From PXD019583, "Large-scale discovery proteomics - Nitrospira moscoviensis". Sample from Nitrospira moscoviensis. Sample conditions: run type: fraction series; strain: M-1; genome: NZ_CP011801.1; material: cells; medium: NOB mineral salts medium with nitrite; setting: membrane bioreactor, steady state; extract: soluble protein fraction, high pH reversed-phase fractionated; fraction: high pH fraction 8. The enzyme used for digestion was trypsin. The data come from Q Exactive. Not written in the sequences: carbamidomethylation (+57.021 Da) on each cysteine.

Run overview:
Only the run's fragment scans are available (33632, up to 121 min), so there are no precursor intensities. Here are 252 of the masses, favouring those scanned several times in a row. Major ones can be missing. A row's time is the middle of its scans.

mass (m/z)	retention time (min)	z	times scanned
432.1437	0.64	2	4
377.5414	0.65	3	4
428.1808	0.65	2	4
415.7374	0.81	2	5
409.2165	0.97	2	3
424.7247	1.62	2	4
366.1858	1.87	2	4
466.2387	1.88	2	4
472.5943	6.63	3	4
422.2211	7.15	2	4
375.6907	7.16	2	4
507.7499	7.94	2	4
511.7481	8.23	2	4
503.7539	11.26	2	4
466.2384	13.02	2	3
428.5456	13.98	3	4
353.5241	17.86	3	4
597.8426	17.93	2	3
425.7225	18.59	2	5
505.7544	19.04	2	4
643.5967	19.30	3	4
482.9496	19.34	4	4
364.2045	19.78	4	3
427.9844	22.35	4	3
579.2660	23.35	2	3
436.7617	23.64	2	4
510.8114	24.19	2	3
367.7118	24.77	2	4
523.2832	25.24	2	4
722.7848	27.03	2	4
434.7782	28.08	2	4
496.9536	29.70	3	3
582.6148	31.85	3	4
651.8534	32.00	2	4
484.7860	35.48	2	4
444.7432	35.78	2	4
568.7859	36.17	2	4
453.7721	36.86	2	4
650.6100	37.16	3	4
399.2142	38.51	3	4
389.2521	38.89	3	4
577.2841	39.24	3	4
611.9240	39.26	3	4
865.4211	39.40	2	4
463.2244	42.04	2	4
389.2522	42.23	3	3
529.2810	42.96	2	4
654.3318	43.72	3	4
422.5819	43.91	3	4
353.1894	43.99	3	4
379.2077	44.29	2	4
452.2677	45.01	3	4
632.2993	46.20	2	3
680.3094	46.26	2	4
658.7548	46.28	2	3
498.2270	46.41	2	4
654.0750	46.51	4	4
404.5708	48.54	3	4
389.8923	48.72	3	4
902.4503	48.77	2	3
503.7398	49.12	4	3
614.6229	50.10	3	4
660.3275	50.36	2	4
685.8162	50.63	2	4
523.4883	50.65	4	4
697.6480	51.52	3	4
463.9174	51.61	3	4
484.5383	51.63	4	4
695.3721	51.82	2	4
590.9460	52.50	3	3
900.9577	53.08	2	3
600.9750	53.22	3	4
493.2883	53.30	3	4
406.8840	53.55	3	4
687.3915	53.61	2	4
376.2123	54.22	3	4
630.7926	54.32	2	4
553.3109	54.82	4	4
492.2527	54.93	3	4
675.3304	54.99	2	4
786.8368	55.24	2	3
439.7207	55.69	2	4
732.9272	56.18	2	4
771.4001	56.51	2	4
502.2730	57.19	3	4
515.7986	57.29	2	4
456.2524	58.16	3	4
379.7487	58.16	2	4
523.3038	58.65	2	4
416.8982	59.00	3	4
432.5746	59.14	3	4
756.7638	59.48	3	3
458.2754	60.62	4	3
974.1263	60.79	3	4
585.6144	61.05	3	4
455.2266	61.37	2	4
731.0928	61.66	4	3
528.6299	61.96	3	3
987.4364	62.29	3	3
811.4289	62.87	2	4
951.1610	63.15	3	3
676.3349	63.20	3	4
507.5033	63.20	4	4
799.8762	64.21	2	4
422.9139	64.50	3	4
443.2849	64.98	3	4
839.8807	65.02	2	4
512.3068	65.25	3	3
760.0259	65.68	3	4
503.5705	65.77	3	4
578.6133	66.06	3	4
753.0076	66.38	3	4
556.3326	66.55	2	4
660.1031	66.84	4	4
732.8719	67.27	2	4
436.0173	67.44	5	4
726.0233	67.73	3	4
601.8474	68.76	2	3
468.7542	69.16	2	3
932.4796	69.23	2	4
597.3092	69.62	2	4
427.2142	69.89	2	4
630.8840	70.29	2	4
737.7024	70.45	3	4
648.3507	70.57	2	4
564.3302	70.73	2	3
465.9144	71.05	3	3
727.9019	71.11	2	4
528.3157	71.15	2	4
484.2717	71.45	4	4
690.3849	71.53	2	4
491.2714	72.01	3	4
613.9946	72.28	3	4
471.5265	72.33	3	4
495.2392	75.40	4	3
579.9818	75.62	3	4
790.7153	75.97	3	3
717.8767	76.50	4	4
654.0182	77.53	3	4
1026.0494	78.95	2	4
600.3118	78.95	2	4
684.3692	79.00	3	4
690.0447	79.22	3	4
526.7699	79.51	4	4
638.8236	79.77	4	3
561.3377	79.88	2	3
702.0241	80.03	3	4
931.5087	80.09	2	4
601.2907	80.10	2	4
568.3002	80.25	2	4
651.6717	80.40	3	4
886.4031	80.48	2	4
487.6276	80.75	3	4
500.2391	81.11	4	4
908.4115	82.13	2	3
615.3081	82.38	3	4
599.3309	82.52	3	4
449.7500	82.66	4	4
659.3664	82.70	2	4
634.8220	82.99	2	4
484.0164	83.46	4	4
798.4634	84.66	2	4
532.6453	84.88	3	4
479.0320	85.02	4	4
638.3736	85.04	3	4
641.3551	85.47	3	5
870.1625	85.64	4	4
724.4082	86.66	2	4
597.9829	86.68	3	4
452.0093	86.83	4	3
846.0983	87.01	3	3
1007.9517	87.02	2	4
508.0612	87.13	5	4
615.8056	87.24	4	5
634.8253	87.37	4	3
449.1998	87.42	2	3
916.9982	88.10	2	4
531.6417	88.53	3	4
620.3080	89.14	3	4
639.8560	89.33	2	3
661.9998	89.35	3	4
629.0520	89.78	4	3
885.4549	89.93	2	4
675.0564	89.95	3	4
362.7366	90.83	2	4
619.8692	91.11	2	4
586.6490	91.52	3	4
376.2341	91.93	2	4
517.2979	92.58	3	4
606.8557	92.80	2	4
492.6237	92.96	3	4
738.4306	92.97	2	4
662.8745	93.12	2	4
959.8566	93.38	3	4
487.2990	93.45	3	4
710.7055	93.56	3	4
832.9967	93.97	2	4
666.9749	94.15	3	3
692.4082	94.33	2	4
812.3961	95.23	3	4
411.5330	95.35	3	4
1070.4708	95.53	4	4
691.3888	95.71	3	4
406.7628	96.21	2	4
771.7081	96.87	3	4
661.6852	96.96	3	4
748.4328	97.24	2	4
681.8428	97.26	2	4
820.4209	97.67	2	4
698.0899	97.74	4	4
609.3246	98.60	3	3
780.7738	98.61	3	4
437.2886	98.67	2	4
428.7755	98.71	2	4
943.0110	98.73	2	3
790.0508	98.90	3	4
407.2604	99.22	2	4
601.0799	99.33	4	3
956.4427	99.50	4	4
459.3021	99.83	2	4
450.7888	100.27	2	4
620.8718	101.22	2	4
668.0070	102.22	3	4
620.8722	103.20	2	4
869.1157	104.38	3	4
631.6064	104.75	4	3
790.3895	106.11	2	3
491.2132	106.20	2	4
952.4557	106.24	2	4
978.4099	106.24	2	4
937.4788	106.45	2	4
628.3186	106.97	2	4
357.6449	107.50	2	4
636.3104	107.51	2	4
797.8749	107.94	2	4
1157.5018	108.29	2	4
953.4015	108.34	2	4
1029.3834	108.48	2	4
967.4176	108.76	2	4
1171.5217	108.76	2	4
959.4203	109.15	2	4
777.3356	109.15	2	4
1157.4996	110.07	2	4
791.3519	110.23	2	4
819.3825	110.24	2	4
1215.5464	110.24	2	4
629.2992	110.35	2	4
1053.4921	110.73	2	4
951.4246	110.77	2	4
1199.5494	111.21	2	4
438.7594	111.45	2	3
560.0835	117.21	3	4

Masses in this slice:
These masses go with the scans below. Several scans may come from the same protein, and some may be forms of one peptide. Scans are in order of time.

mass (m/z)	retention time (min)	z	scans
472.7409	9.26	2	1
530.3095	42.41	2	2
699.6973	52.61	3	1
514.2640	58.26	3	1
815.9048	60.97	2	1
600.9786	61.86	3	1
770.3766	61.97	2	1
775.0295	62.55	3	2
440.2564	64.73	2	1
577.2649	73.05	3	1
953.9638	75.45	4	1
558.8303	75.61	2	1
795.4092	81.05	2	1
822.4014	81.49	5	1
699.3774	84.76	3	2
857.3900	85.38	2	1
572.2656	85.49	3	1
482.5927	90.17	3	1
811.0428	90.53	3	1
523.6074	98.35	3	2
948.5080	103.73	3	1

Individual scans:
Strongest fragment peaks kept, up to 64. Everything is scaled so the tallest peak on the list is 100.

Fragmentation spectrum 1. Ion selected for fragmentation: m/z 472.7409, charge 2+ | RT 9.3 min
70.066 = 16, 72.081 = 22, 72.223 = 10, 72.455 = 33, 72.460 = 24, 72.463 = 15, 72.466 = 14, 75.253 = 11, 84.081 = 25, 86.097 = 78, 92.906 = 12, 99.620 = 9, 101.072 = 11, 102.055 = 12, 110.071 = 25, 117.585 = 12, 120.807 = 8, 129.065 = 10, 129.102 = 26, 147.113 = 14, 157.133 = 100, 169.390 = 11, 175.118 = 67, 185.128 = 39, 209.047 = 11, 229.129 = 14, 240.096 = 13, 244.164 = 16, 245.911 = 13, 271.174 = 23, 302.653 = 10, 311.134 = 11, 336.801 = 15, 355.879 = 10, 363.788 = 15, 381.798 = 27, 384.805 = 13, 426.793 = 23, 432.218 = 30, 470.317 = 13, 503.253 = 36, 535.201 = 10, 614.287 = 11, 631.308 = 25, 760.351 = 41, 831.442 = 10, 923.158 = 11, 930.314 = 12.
Annotated peaks: 157.133: a(2) | 86.097: imm(L/I) | 175.118: y(1) | 760.351: y(7) | 185.128: b(2) | 503.253: y(5) | 432.218: y(4) | 631.308: y(6) | 102.055: imm(E) | 614.287: y(6)-NH3 | 101.072: imm(Q) | 129.065: int. AG
Ranked matches:
#1 AIEQAGAER, probable, 95%

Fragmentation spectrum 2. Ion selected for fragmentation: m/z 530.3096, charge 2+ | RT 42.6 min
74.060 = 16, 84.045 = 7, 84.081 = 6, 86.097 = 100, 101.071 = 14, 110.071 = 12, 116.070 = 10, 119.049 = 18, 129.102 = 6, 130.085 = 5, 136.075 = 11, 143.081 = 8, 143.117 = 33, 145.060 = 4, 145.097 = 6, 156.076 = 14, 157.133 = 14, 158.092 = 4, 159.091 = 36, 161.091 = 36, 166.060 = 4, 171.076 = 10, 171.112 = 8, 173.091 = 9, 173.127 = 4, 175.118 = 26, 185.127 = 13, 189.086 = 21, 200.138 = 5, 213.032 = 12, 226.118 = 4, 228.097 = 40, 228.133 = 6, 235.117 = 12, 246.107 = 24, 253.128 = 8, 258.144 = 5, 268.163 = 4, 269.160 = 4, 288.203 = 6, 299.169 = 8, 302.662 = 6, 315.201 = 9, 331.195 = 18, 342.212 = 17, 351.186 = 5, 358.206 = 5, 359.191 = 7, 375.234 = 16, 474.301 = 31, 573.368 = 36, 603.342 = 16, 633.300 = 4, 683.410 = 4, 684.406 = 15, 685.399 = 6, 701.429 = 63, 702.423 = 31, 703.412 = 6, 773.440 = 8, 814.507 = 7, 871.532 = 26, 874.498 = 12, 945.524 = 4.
Annotated peaks: 86.097: imm(L/I) | 701.429: y(6) | 228.097: b(3)-H2O | 573.368: y(5) | 161.091: a(2) | 143.117: int. GI-CO | 474.301: y(4) | 871.532: y(8) | 175.118: y(1) | 246.107: b(3) | 189.086: b(2) | 331.195: a(4) | 342.212: y(6)-H2O++ | 74.060: a(1) | 375.234: y(3) | 684.406: y(6)-NH3 | 101.071: imm(Q) | 171.076: b(2)-H2O | 171.112: int. GI | 299.169: int. GIQ | 84.045: imm(Q-NH3) | 814.507: y(7) | 359.191: b(4) | 288.203: y(2) | 228.133: int. QV | 358.206: y(3)-NH3 | 258.144: int. SGI | 200.138: int. QV-CO | 158.092: y(1)-NH3 | 683.410: y(6)-H2O | 145.060: int. SG
Ranked matches:
#1 TSGIQVVSLR, secure, 99%

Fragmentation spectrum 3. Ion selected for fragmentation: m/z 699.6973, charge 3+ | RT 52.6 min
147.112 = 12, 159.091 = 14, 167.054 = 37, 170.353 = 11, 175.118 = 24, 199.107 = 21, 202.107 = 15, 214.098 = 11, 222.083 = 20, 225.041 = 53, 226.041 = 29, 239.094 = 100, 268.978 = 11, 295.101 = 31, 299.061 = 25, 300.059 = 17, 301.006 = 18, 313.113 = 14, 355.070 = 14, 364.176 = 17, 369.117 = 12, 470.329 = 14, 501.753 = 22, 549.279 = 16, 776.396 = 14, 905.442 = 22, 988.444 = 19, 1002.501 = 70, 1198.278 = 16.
Annotated peaks: 1002.501: y(8) | 175.118: y(1) | 905.442: y(7) | 501.753: y(8)++ | 549.279: y(4) | 776.396: y(6)
Ranked matches:
#1 HSLKETAVDIPEQVCITR isolated at M+1, probable, 90%

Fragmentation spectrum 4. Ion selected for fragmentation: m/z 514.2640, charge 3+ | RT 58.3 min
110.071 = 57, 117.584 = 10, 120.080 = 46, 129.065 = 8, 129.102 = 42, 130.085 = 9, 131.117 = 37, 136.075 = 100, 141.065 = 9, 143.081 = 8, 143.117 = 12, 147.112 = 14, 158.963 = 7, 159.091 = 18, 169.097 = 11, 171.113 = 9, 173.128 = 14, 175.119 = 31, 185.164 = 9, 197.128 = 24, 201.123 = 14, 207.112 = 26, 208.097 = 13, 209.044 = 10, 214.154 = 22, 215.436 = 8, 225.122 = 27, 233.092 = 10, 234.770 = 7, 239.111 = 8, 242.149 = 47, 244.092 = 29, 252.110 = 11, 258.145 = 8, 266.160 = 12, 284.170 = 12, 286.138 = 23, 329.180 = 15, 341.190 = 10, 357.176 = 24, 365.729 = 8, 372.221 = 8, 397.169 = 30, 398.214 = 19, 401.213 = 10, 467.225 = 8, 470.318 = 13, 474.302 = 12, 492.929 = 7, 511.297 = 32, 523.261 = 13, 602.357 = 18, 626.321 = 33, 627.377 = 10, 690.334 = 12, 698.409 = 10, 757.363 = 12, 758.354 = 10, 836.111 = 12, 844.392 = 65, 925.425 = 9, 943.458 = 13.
Annotated peaks: 844.392: y(8) | 110.071: imm(H) | 242.149: b(2) | 129.102: y(1)-H2O | 626.321: y(6) | 511.297: y(5) | 244.092: int. GDA | 225.122: b(2)-NH3 | 357.176: int. LGDA | 286.138: int. LGD | 214.154: a(2) | 398.214: y(4) | 147.112: y(1) | 943.458: y(9) | 266.160: y(2)-H2O | 284.170: y(2) | 757.363: y(7) | 252.110: int. GGH | 341.190: y(3) | 130.085: y(1)-NH3 | 258.145: int. AVS
Ranked matches:
#1 IQLGDAVSMDLGGHK, secure, 99%

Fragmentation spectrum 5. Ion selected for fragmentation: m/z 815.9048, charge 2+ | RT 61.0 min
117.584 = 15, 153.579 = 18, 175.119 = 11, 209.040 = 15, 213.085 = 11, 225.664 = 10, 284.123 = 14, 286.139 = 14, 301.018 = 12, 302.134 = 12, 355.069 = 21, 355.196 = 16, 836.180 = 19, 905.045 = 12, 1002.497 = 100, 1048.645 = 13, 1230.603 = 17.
Annotated peaks: 1002.497: y(8) | 1230.603: y(10) | 284.123: b(3)-H2O | 286.139: int. AVD | 302.134: b(3) | 175.119: y(1) | 213.085: b(2)-H2O
Ranked matches:
#1 ETAVDIPEQVCITR, probable, 90%

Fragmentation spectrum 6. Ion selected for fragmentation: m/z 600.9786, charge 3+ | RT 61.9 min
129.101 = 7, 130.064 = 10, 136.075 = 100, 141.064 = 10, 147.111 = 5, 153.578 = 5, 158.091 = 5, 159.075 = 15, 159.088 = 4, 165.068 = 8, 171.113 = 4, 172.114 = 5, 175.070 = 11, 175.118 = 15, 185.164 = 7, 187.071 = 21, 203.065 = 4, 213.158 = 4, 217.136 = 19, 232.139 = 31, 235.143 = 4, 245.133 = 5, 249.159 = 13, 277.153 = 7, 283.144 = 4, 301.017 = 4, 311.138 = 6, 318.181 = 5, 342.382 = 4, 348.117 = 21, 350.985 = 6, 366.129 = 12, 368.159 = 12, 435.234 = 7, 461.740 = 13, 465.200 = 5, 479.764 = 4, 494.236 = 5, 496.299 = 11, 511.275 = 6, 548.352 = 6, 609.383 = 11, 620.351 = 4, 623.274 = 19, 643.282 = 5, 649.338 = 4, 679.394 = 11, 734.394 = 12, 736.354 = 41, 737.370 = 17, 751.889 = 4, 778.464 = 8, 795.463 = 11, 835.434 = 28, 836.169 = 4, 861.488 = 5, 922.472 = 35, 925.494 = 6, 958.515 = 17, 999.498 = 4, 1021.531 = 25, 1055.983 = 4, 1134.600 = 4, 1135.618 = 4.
Annotated peaks: 136.075: imm(Y) | 922.472: y(9) | 835.434: y(8) | 1021.531: y(10) | 187.071: b(2) | 159.075: a(2) | 175.118: y(1) | 461.740: y(9)++ | 734.394: y(7) | 368.159: int. GFY | 435.234: y(3) | 511.275: y(10)++ | 318.181: int. LGF | 158.091: y(1)-NH3 | 620.351: y(5)
Ranked matches:
#1 GELGFYIVSTGGGKPYR, secure, 99%

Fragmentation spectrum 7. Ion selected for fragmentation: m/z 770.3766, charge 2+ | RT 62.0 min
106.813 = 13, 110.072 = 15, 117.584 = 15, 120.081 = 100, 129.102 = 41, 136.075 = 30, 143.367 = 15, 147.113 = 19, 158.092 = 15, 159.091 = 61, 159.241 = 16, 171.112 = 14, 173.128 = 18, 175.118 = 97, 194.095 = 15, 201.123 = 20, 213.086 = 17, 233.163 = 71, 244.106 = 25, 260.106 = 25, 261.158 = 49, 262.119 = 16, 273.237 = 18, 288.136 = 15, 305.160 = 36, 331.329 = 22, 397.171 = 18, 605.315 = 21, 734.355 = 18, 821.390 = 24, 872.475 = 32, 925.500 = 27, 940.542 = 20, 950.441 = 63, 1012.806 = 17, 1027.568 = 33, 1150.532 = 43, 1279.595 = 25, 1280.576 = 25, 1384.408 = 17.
Annotated peaks: 120.081: imm(F) | 175.118: y(1) | 233.163: a(2) | 950.441: y(8) | 261.158: b(2) | 1150.532: y(10) | 1279.595: y(11) | 821.390: y(7) | 605.315: y(5) | 201.123: int. TV | 173.128: int. TV-CO | 734.355: y(6) | 158.092: y(1)-NH3
Ranked matches:
#1 LFETVESESETLR, secure, 99%

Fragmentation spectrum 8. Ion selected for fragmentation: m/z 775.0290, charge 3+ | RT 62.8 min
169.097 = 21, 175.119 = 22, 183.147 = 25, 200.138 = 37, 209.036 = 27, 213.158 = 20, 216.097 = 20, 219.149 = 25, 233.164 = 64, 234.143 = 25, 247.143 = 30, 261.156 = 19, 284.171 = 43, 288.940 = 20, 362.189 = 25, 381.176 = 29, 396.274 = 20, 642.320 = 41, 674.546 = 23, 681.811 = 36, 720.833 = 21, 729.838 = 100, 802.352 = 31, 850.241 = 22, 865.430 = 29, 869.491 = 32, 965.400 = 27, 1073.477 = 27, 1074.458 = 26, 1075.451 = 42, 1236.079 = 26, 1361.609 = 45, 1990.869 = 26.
Annotated peaks: 729.838: y(13)++ | 233.164: a(2) | 1361.609: y(12) | 284.171: y(2) | 642.320: y(6) | 802.352: y(7) | 865.430: b(8) | 381.176: int. PPGE | 965.400: y(8) | 169.097: int. AP | 720.833: y(13)-H2O++ | 216.097: int. SQ | 261.156: b(2)
Ranked matches:
#1 LFSQGFNAPPGEIYCGTEAHK, probable, 90%

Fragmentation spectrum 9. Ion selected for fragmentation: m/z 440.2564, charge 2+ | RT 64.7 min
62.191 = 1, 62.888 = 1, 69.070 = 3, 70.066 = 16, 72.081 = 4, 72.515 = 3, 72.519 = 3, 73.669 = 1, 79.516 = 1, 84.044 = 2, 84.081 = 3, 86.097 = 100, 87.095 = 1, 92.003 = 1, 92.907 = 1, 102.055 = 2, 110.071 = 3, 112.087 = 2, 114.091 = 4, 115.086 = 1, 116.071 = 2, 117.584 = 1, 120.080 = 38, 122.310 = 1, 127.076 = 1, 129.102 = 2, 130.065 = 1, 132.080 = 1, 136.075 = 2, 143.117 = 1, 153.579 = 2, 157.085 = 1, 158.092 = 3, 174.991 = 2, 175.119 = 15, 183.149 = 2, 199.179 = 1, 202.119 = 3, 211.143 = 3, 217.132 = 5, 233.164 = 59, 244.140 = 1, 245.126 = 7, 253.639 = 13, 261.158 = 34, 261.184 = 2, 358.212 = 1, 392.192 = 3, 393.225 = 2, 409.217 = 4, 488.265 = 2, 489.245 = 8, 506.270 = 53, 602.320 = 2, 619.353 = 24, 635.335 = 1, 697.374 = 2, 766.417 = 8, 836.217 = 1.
Annotated peaks: 86.097: imm(L/I) | 233.164: a(2) | 506.270: y(4) | 120.080: imm(F) | 261.158: b(2) | 619.353: y(5) | 70.066: imm(P) | 175.119: y(1) | 253.639: y(4)++ | 766.417: y(6) | 489.245: y(4)-NH3 | 245.126: y(2)-NH3 | 409.217: y(3) | 158.092: y(1)-NH3 | 392.192: y(3)-NH3 | 211.143: int. LP | 112.087: imm(R-NH3) | 183.149: int. LP-CO | 602.320: y(5)-NH3 | 358.212: int. FLP | 244.140: y(2)-H2O
Ranked matches:
#1 IFLPFSR, secure, 99%

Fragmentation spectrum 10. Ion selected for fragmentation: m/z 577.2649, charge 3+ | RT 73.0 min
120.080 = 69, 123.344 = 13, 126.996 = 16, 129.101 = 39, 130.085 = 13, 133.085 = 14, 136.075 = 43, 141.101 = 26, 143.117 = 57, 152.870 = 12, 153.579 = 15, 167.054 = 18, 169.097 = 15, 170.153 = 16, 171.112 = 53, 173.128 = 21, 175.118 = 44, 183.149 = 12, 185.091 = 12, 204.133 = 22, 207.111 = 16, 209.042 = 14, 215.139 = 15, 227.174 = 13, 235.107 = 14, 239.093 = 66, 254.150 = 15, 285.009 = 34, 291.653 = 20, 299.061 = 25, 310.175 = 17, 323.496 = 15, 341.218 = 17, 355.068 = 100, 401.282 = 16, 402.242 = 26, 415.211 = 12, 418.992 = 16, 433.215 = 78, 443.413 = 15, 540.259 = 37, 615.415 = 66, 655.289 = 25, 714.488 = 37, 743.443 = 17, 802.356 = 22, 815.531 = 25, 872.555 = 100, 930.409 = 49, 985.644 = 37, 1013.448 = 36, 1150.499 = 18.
Annotated peaks: 120.080: imm(F) | 930.409: y(8) | 175.118: y(1) | 540.259: y(4) | 1013.448: y(9)-CH4SO | 141.101: a(2) | 655.289: y(5) | 802.356: y(6) | 169.097: b(2)
Ranked matches:
#1 APSFIHM[+15.9949]GAFDFMSR, probable, 90%

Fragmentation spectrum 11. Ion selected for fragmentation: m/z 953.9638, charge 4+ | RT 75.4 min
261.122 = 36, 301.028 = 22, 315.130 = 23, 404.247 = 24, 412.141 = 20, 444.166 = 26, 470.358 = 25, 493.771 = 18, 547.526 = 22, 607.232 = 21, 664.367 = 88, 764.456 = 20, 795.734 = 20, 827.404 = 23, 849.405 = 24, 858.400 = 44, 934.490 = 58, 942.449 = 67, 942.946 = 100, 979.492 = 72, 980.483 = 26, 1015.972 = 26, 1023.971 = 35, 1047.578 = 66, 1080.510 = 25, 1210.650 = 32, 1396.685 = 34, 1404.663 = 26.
Annotated peaks: 942.946: y(18)++ M+1 | 664.367: y(6) | 979.492: y(9) | 942.449: y(18)++ | 1047.578: b(11) | 934.490: b(10) | 858.400: y(16)++ | 261.122: int. YP | 1023.971: y(19)++ | 1396.685: b(14) | 1210.650: b(12) | 444.166: int. GEQE | 1080.510: y(20)++ | 404.247: y(4) | 849.405: y(23)+++ | 827.404: b(16)++ | 315.130: int. GEQ
Ranked matches:
#1 KVIFSSSGGAIYGEQEIYPAPESHATNPMSPYGISK, probable, 90%

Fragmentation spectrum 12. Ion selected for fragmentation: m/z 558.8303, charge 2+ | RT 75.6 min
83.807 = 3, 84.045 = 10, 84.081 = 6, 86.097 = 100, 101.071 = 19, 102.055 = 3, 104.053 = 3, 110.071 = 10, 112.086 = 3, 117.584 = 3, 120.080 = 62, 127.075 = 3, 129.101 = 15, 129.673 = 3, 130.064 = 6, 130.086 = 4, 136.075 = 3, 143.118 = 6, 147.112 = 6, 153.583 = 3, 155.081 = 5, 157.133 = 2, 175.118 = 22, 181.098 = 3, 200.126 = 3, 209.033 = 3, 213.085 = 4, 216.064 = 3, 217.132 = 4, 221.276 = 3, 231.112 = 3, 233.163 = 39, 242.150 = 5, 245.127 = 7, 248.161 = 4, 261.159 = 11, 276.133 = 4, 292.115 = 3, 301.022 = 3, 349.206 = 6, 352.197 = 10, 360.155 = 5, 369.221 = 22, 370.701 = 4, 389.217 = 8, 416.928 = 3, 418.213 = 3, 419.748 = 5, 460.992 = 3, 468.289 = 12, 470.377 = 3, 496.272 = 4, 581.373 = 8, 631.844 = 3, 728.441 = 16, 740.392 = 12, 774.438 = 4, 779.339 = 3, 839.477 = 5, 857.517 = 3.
Annotated peaks: 86.097: imm(L/I) | 120.080: imm(F) | 233.163: a(2) | 369.221: y(3) | 175.118: y(1) | 101.071: imm(Q) | 728.441: y(6) | 468.289: y(4) | 261.159: b(2) | 352.197: y(3)-NH3 | 84.045: imm(Q-NH3) | 389.217: b(3) | 581.373: y(5) | 839.477: y(7)-NH3 | 242.150: int. LQ | 276.133: int. QF | 112.086: imm(R-NH3)
Ranked matches:
#1 FLQFLVPPR, secure, 99%

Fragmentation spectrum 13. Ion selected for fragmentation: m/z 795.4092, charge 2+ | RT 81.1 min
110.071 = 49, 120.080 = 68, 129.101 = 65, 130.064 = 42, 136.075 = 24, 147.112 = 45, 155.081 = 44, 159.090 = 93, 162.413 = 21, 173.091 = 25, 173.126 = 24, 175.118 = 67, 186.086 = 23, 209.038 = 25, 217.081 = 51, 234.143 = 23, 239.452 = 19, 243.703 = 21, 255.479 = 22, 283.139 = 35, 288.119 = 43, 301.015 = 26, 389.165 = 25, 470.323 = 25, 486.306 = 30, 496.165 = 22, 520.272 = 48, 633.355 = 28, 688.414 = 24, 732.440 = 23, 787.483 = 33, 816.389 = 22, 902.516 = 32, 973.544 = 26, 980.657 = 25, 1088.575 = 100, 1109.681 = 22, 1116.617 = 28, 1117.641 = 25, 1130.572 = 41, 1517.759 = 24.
Annotated peaks: 1088.575: y(10) | 175.118: y(1) | 155.081: b(2)-H2O | 787.483: y(7) | 902.516: y(8) | 973.544: y(9) | 389.165: b(4) | 173.091: b(2) | 688.414: y(6)
Ranked matches:
#1 ATESLDADVALVMVR, secure, 99%

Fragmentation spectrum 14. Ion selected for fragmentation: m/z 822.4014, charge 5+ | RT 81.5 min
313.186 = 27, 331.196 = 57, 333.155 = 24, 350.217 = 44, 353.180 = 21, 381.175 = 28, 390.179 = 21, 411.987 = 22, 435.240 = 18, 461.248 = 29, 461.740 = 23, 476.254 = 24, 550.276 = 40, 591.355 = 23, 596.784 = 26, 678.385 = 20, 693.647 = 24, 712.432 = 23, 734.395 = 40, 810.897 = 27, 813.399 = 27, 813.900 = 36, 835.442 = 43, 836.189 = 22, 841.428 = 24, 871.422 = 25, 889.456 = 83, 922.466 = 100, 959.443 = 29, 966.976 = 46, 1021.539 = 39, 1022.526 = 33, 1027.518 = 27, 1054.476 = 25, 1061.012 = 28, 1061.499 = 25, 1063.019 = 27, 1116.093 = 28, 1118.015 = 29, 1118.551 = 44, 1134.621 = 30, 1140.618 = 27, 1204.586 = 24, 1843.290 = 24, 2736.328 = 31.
Annotated peaks: 922.466: y(9) | 835.442: y(8) | 734.395: y(7) | 1021.539: y(10) | 1134.621: y(11) | 381.175: int. PPGE | 333.155: int. QGF | 476.254: b(4) | 461.740: y(9)++ | 390.179: int. GFNA | 435.240: y(3)
Ranked matches:
#1 LFSQGFNAPPGEIYCGTEAHKGELGFYIVSTGGGKPYR isolated at M+3, uncertain, 55%
#2 something else, uncertain, 45%

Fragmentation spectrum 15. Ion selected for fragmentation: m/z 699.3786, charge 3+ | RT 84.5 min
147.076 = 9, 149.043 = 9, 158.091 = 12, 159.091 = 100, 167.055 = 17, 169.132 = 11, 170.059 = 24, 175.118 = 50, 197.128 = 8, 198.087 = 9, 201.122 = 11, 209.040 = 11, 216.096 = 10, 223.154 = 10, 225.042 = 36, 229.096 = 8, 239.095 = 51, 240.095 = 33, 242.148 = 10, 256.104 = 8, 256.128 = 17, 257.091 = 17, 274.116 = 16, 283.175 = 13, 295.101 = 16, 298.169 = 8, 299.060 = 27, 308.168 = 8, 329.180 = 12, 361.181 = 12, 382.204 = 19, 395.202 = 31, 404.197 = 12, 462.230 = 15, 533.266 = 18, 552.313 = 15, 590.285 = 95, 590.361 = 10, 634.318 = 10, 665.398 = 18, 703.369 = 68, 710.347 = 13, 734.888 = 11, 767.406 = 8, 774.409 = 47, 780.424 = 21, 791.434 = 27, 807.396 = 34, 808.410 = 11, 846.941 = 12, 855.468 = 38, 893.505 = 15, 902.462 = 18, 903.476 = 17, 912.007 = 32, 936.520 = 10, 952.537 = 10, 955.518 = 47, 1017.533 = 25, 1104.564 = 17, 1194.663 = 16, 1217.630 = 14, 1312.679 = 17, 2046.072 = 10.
Annotated peaks: 159.091: imm(W) | 590.285: y(6) | 703.369: y(7) | 175.118: y(1) | 955.518: y(18)++ | 774.409: y(8) | 855.468: y(16)++ | 912.007: y(17)++ | 791.434: y(15)++ | 533.266: y(5) | 902.462: y(9) | 1312.679: y(13) | 1194.663: b(10) | 274.116: b(2) | 462.230: y(4) | 329.180: int. SIQ | 361.181: y(3) | 846.941: y(16)-NH3++ | 158.091: y(1)-NH3 | 201.122: int. SI | 734.888: y(14)++ | 952.537: b(8) | 242.148: int. IQ | 767.406: b(6)-NH3 | 256.104: b(2)-H2O
Ranked matches:
#1 WSIQLRPALEQALGATGER, secure, 99%

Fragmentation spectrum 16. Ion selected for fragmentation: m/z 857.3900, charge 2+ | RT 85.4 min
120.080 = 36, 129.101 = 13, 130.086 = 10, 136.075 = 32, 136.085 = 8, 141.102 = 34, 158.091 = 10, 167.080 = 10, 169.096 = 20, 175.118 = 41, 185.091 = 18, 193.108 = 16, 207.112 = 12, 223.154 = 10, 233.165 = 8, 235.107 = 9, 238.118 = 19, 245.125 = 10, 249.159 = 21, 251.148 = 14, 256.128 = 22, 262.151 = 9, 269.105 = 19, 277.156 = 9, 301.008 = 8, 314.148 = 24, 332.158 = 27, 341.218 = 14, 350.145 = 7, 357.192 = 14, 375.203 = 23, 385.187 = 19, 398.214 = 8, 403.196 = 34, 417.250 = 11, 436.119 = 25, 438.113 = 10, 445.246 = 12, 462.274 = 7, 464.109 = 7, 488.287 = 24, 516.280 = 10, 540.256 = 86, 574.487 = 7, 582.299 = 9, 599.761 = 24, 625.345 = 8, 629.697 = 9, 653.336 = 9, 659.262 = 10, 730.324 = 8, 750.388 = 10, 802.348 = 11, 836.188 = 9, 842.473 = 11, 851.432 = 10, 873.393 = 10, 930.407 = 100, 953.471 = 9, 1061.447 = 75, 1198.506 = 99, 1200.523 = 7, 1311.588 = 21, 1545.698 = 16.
Compared with scan 10, this peptide measures about 16.01 Da lighter. The peaks in common include scan 10's b(2), y(1), y(4), y(6) and y(8).
Annotated peaks: 930.407: y(8) | 1198.506: y(10) | 540.256: y(4) | 1061.447: y(9) | 175.118: y(1) | 120.080: imm(F) | 403.196: b(4) | 141.102: a(2) | 332.158: int. PSF | 314.148: int. PSF-H2O | 599.761: y(10)++ | 488.287: a(5) | 375.203: a(4) | 256.128: b(3) | 1311.588: y(11) | 169.096: b(2) | 385.187: b(4)-H2O | 238.118: b(3)-H2O | 269.105: int. HM | 185.091: int. PS | 1545.698: y(13) | 251.148: int. IH | 207.112: int. SF-CO | 802.348: y(6) | 873.393: y(7) | 167.080: int. PS-H2O | 245.125: y(2)-NH3 | 158.091: y(1)-NH3 | 516.280: b(5) | 223.154: int. IH-CO | 582.299: int. PSFIH | 235.107: int. SF | 653.336: b(6) | 262.151: y(2) | 625.345: a(6) | 398.214: int. FIH
Ranked matches:
#1 APSFIHMGAFDFMSR, secure, 99%

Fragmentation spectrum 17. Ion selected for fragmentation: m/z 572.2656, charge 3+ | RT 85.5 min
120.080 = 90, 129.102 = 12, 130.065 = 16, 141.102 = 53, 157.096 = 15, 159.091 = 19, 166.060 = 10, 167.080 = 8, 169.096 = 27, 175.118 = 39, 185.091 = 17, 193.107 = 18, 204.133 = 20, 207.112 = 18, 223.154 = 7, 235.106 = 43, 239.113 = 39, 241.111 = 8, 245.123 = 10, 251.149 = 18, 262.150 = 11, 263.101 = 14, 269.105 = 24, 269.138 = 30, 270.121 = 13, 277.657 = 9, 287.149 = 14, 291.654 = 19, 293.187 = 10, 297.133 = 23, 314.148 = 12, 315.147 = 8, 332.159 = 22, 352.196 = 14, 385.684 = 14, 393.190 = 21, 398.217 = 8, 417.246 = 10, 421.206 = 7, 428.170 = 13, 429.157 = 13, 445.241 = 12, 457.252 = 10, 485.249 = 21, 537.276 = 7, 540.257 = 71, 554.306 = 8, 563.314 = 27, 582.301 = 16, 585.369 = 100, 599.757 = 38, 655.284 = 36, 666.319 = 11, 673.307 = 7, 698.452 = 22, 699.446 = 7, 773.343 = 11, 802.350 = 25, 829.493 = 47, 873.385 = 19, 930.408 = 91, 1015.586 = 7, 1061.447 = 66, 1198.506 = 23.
Annotated peaks: 930.408: y(8) | 120.080: imm(F) | 540.257: y(4) | 1061.447: y(9) | 141.102: a(2) | 235.106: int. SF | 175.118: y(1) | 599.757: y(10)++ | 655.284: y(5) | 169.096: b(2) | 802.350: y(6) | 269.105: int. HM | 1198.506: y(10) | 332.159: int. PSF | 485.249: int. SFIH | 393.190: y(3) | 873.385: y(7) | 207.112: int. SF-CO | 251.149: int. IH | 185.091: int. PS | 582.301: int. PSFIH | 157.096: int. PS-CO | 263.101: int. FD | 445.241: int. PSFI | 314.148: int. PSF-H2O | 262.150: y(2) | 773.343: y(13)++ | 245.123: y(2)-NH3 | 398.217: int. FIH | 167.080: int. PS-H2O | 241.111: int. HM-CO | 421.206: b(8)++ | 223.154: int. IH-CO
Ranked matches:
#1 APSFIHMGAFDFMSR isolated at M+1, secure, 99%

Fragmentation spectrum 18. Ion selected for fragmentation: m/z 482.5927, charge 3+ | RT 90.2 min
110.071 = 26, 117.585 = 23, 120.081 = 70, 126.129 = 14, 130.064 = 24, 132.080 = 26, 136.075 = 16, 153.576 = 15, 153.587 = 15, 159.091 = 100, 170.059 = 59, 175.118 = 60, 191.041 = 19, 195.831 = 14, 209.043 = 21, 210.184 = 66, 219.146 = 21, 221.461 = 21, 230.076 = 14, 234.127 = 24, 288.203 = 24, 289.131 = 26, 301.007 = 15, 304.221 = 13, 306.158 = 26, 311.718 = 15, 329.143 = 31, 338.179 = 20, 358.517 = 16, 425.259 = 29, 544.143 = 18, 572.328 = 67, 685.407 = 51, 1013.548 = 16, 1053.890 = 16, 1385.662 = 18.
Annotated peaks: 159.091: imm(W) | 120.081: imm(F) | 572.328: y(4) | 175.118: y(1) | 685.407: y(5) | 329.143: int. VND | 425.259: y(3) | 306.158: a(2) | 110.071: imm(H) | 288.203: y(2) | 1013.548: y(8) | 230.076: int. ND
Ranked matches:
#1 WFVNDVIFHLR, secure, 99%

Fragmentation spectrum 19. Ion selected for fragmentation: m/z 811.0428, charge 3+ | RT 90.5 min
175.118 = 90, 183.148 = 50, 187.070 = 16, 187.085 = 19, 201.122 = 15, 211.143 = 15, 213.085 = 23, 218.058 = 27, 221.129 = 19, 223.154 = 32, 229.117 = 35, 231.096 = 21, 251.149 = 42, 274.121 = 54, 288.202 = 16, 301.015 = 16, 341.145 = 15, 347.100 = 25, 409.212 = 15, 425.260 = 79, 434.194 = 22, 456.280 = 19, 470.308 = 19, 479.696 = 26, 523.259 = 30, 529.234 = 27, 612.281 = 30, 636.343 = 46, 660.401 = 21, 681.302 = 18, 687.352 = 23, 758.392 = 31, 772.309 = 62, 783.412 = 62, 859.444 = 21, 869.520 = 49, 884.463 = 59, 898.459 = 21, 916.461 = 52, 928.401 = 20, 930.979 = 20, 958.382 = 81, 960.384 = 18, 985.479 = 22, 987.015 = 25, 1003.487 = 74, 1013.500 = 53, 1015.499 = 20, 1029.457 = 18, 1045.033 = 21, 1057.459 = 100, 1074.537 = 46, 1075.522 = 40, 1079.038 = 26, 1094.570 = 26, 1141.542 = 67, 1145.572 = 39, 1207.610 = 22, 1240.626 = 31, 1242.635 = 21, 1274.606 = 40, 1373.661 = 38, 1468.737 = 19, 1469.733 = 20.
Annotated peaks: 1057.459: b(8) | 175.118: y(1) | 958.382: b(7) | 425.260: y(3) | 1003.487: y(9) | 772.309: b(6) | 916.461: y(8) | 1074.537: y(10) | 251.149: b(2) | 1274.606: y(12) | 1145.572: y(11) | 1373.661: y(13) | 229.117: int. VE | 223.154: a(2) | 758.392: y(6) | 612.281: b(5) | 523.259: y(4)-NH3 | 529.234: b(8)++ | 479.696: b(7)++ | 687.352: y(5) | 985.479: y(9)-H2O | 859.444: y(7) | 898.459: y(8)-H2O | 1029.457: a(8) | 288.202: y(2) | 201.122: int. VE-CO
Ranked matches:
#1 HLTMECWVVEAASGTAFDHIR isolated at M+1, secure, 99%

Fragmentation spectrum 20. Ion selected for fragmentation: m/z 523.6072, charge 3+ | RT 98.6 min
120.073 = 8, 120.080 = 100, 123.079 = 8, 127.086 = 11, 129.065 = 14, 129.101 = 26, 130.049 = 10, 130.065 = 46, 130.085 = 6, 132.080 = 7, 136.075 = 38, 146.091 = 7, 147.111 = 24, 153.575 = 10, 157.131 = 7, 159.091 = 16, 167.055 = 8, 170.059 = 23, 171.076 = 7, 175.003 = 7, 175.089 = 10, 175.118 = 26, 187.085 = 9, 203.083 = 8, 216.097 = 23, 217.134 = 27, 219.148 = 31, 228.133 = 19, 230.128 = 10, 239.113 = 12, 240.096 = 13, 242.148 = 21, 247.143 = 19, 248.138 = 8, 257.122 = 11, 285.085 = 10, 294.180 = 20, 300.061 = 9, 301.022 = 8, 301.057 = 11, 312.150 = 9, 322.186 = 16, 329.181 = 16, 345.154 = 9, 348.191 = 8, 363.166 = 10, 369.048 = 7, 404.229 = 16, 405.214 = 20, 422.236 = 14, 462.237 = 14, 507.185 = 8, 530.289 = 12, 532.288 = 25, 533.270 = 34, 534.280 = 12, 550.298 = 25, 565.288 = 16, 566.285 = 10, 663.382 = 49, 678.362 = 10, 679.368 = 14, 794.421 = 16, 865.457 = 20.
Annotated peaks: 120.080: imm(F) | 663.382: y(5) | 533.270: y(4)-NH3 | 219.148: a(2) | 129.101: y(1)-H2O | 532.288: y(4)-H2O | 550.298: y(4) | 147.111: y(1) | 865.457: y(7) | 294.180: y(2) | 405.214: y(3)-NH3 | 247.143: b(2) | 794.421: y(6) | 329.181: int. TNL | 404.229: y(3)-H2O | 462.237: b(4) | 422.236: y(3) | 363.166: int. FTN | 345.154: int. FTN-H2O | 348.191: b(3) | 130.085: y(1)-NH3
Ranked matches:
#1 VFTNLEAMIQQFK, secure, 99%

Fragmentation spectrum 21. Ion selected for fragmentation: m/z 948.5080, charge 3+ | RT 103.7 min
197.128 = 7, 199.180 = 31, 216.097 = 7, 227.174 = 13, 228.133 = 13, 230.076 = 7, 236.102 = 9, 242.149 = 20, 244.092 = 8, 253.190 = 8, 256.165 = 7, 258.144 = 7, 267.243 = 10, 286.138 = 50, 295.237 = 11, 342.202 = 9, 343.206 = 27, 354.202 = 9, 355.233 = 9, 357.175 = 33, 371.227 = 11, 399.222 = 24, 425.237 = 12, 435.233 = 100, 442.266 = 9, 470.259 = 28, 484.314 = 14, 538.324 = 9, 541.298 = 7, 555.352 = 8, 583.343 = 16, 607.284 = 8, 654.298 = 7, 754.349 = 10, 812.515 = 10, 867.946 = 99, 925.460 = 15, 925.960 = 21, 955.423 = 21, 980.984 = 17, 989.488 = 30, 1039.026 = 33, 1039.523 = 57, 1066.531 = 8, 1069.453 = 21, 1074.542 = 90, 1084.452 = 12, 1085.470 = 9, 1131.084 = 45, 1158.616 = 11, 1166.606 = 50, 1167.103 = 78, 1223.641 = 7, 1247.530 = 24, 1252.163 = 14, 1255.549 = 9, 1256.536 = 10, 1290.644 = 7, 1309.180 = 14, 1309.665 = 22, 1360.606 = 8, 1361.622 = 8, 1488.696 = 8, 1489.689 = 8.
Annotated peaks: 867.946: y(16)++ | 1074.542: y(20)++ | 1167.103: y(22)++ M+1 | 1039.523: y(19)++ M+1 | 1166.606: y(22)++ | 286.138: int. LDG | 1131.084: y(21)++ | 1039.026: y(19)++ | 357.175: int. DGLA | 199.180: a(2) | 989.488: y(18)++ | 343.206: y(3) | 399.222: b(4) | 925.960: y(17)++ M+1 | 242.149: int. GLA | 980.984: y(18)-NH3++ | 583.343: b(6) | 925.460: y(17)++ | 1309.180: y(25)++ | 227.174: b(2) | 228.133: int. VQ | 371.227: a(4) | 1158.616: y(10)-NH3 | 812.515: y(7) | 355.233: int. GLAI | 342.202: b(3) | 555.352: a(6) | 244.092: int. QD | 216.097: int. QD-CO | 256.165: int. AIA
Ranked matches:
#1 LLDGLAIAVQDGTAAQMYAESILRPAR, probable, 90%

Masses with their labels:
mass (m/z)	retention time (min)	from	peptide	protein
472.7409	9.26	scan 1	AIEQAGAER	histidine kinase (A0A0K2GJ87)
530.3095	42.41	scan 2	TSGIQVVSLR	Putative UDP-glucose 4-epimerase (A0A0K2GHX0)
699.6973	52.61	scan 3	HSLKETAVDIPEQVCITR isolated at M+1	Stoml
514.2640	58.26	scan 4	IQLGDAVSMDLGGHK	Putative quinol-cytochrome c reductase, iron sulfur subunit (A0A0K2GAT1)
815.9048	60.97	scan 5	ETAVDIPEQVCITR	Stoml
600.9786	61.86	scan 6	GELGFYIVSTGGGKPYR	nuoD
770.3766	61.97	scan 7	LFETVESESETLR	histidine kinase (A0A0K2GJ87)
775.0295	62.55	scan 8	LFSQGFNAPPGEIYCGTEAHK	nuoD
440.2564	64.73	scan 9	IFLPFSR	histidine kinase (A0A0K2GJ87)
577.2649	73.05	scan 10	APSFIHM[+15.9949]GAFDFMSR	nuoD
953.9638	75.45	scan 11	KVIFSSSGGAIYGEQEIYPAPESHATNPMSPYGISK	Putative UDP-glucose 4-epimerase (A0A0K2GHX0)
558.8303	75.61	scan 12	FLQFLVPPR	Putative quinol-cytochrome c reductase, iron sulfur subunit (A0A0K2GAT1)
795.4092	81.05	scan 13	ATESLDADVALVMVR	histidine kinase (A0A0K2GJ87)
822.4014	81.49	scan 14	LFSQGFNAPPGEIYCGTEAHKGELGFYIVSTGGGKPYR isolated at M+3 (uncertain)	nuoD, if the peptide is right
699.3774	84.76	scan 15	WSIQLRPALEQALGATGER	histidine kinase (A0A0K2GJ87)
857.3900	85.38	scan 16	APSFIHMGAFDFMSR	nuoD
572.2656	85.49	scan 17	APSFIHMGAFDFMSR isolated at M+1	nuoD
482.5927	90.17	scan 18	WFVNDVIFHLR	Solute-binding protein family 3/N-terminal domain-containing protein (A0A0K2GF71)
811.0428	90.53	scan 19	HLTMECWVVEAASGTAFDHIR isolated at M+1	histidine kinase (A0A0K2GJ87)
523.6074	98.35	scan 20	VFTNLEAMIQQFK	nuoD
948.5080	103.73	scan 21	LLDGLAIAVQDGTAAQMYAESILRPAR	Solute-binding protein family 3/N-terminal domain-containing protein (A0A0K2GF71)

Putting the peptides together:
- Scans 1, 7, 9, 13, 15 and 19: 6 peptides of histidine kinase (NITMOv2_4540, A0A0K2GJ87). These scans cover residues 54-62, 129-147, 291-326, 422-434 and 607-613 of its 685 residues.
- Scans 2 and 11: 2 peptides of Putative UDP-glucose 4-epimerase (NITMOv2_4165, A0A0K2GHX0). These scans cover residues 110-145 and 158-167 of its 307 residues.
- Scans 3 and 5: 2 peptides of Stomatin-like protein 2 (Stoml, A0A0K2GK56). These scans cover residues 62-79 of its 312 residues.
- Scans 4 and 12: 2 peptides of Putative quinol-cytochrome c reductase, iron sulfur subunit (NITMOv2_1279, A0A0K2GAT1). These scans cover residues 34-42 and 58-72 of its 148 residues.
- Scans 6, 8, 10, 16, 17 and 20: 4 peptides of NADH-quinone oxidoreductase subunit D (nuoD, A0A0K2G6W7). These scans cover residues 322-372 and 377-391 of its 414 residues. Scan 14 may belong here too.
- Scans 18 and 21: 2 peptides of Solute-binding protein family 3/N-terminal domain-containing protein (NITMOv2_3202, A0A0K2GF71). These scans cover residues 202-228 and 302-312 of its 362 residues.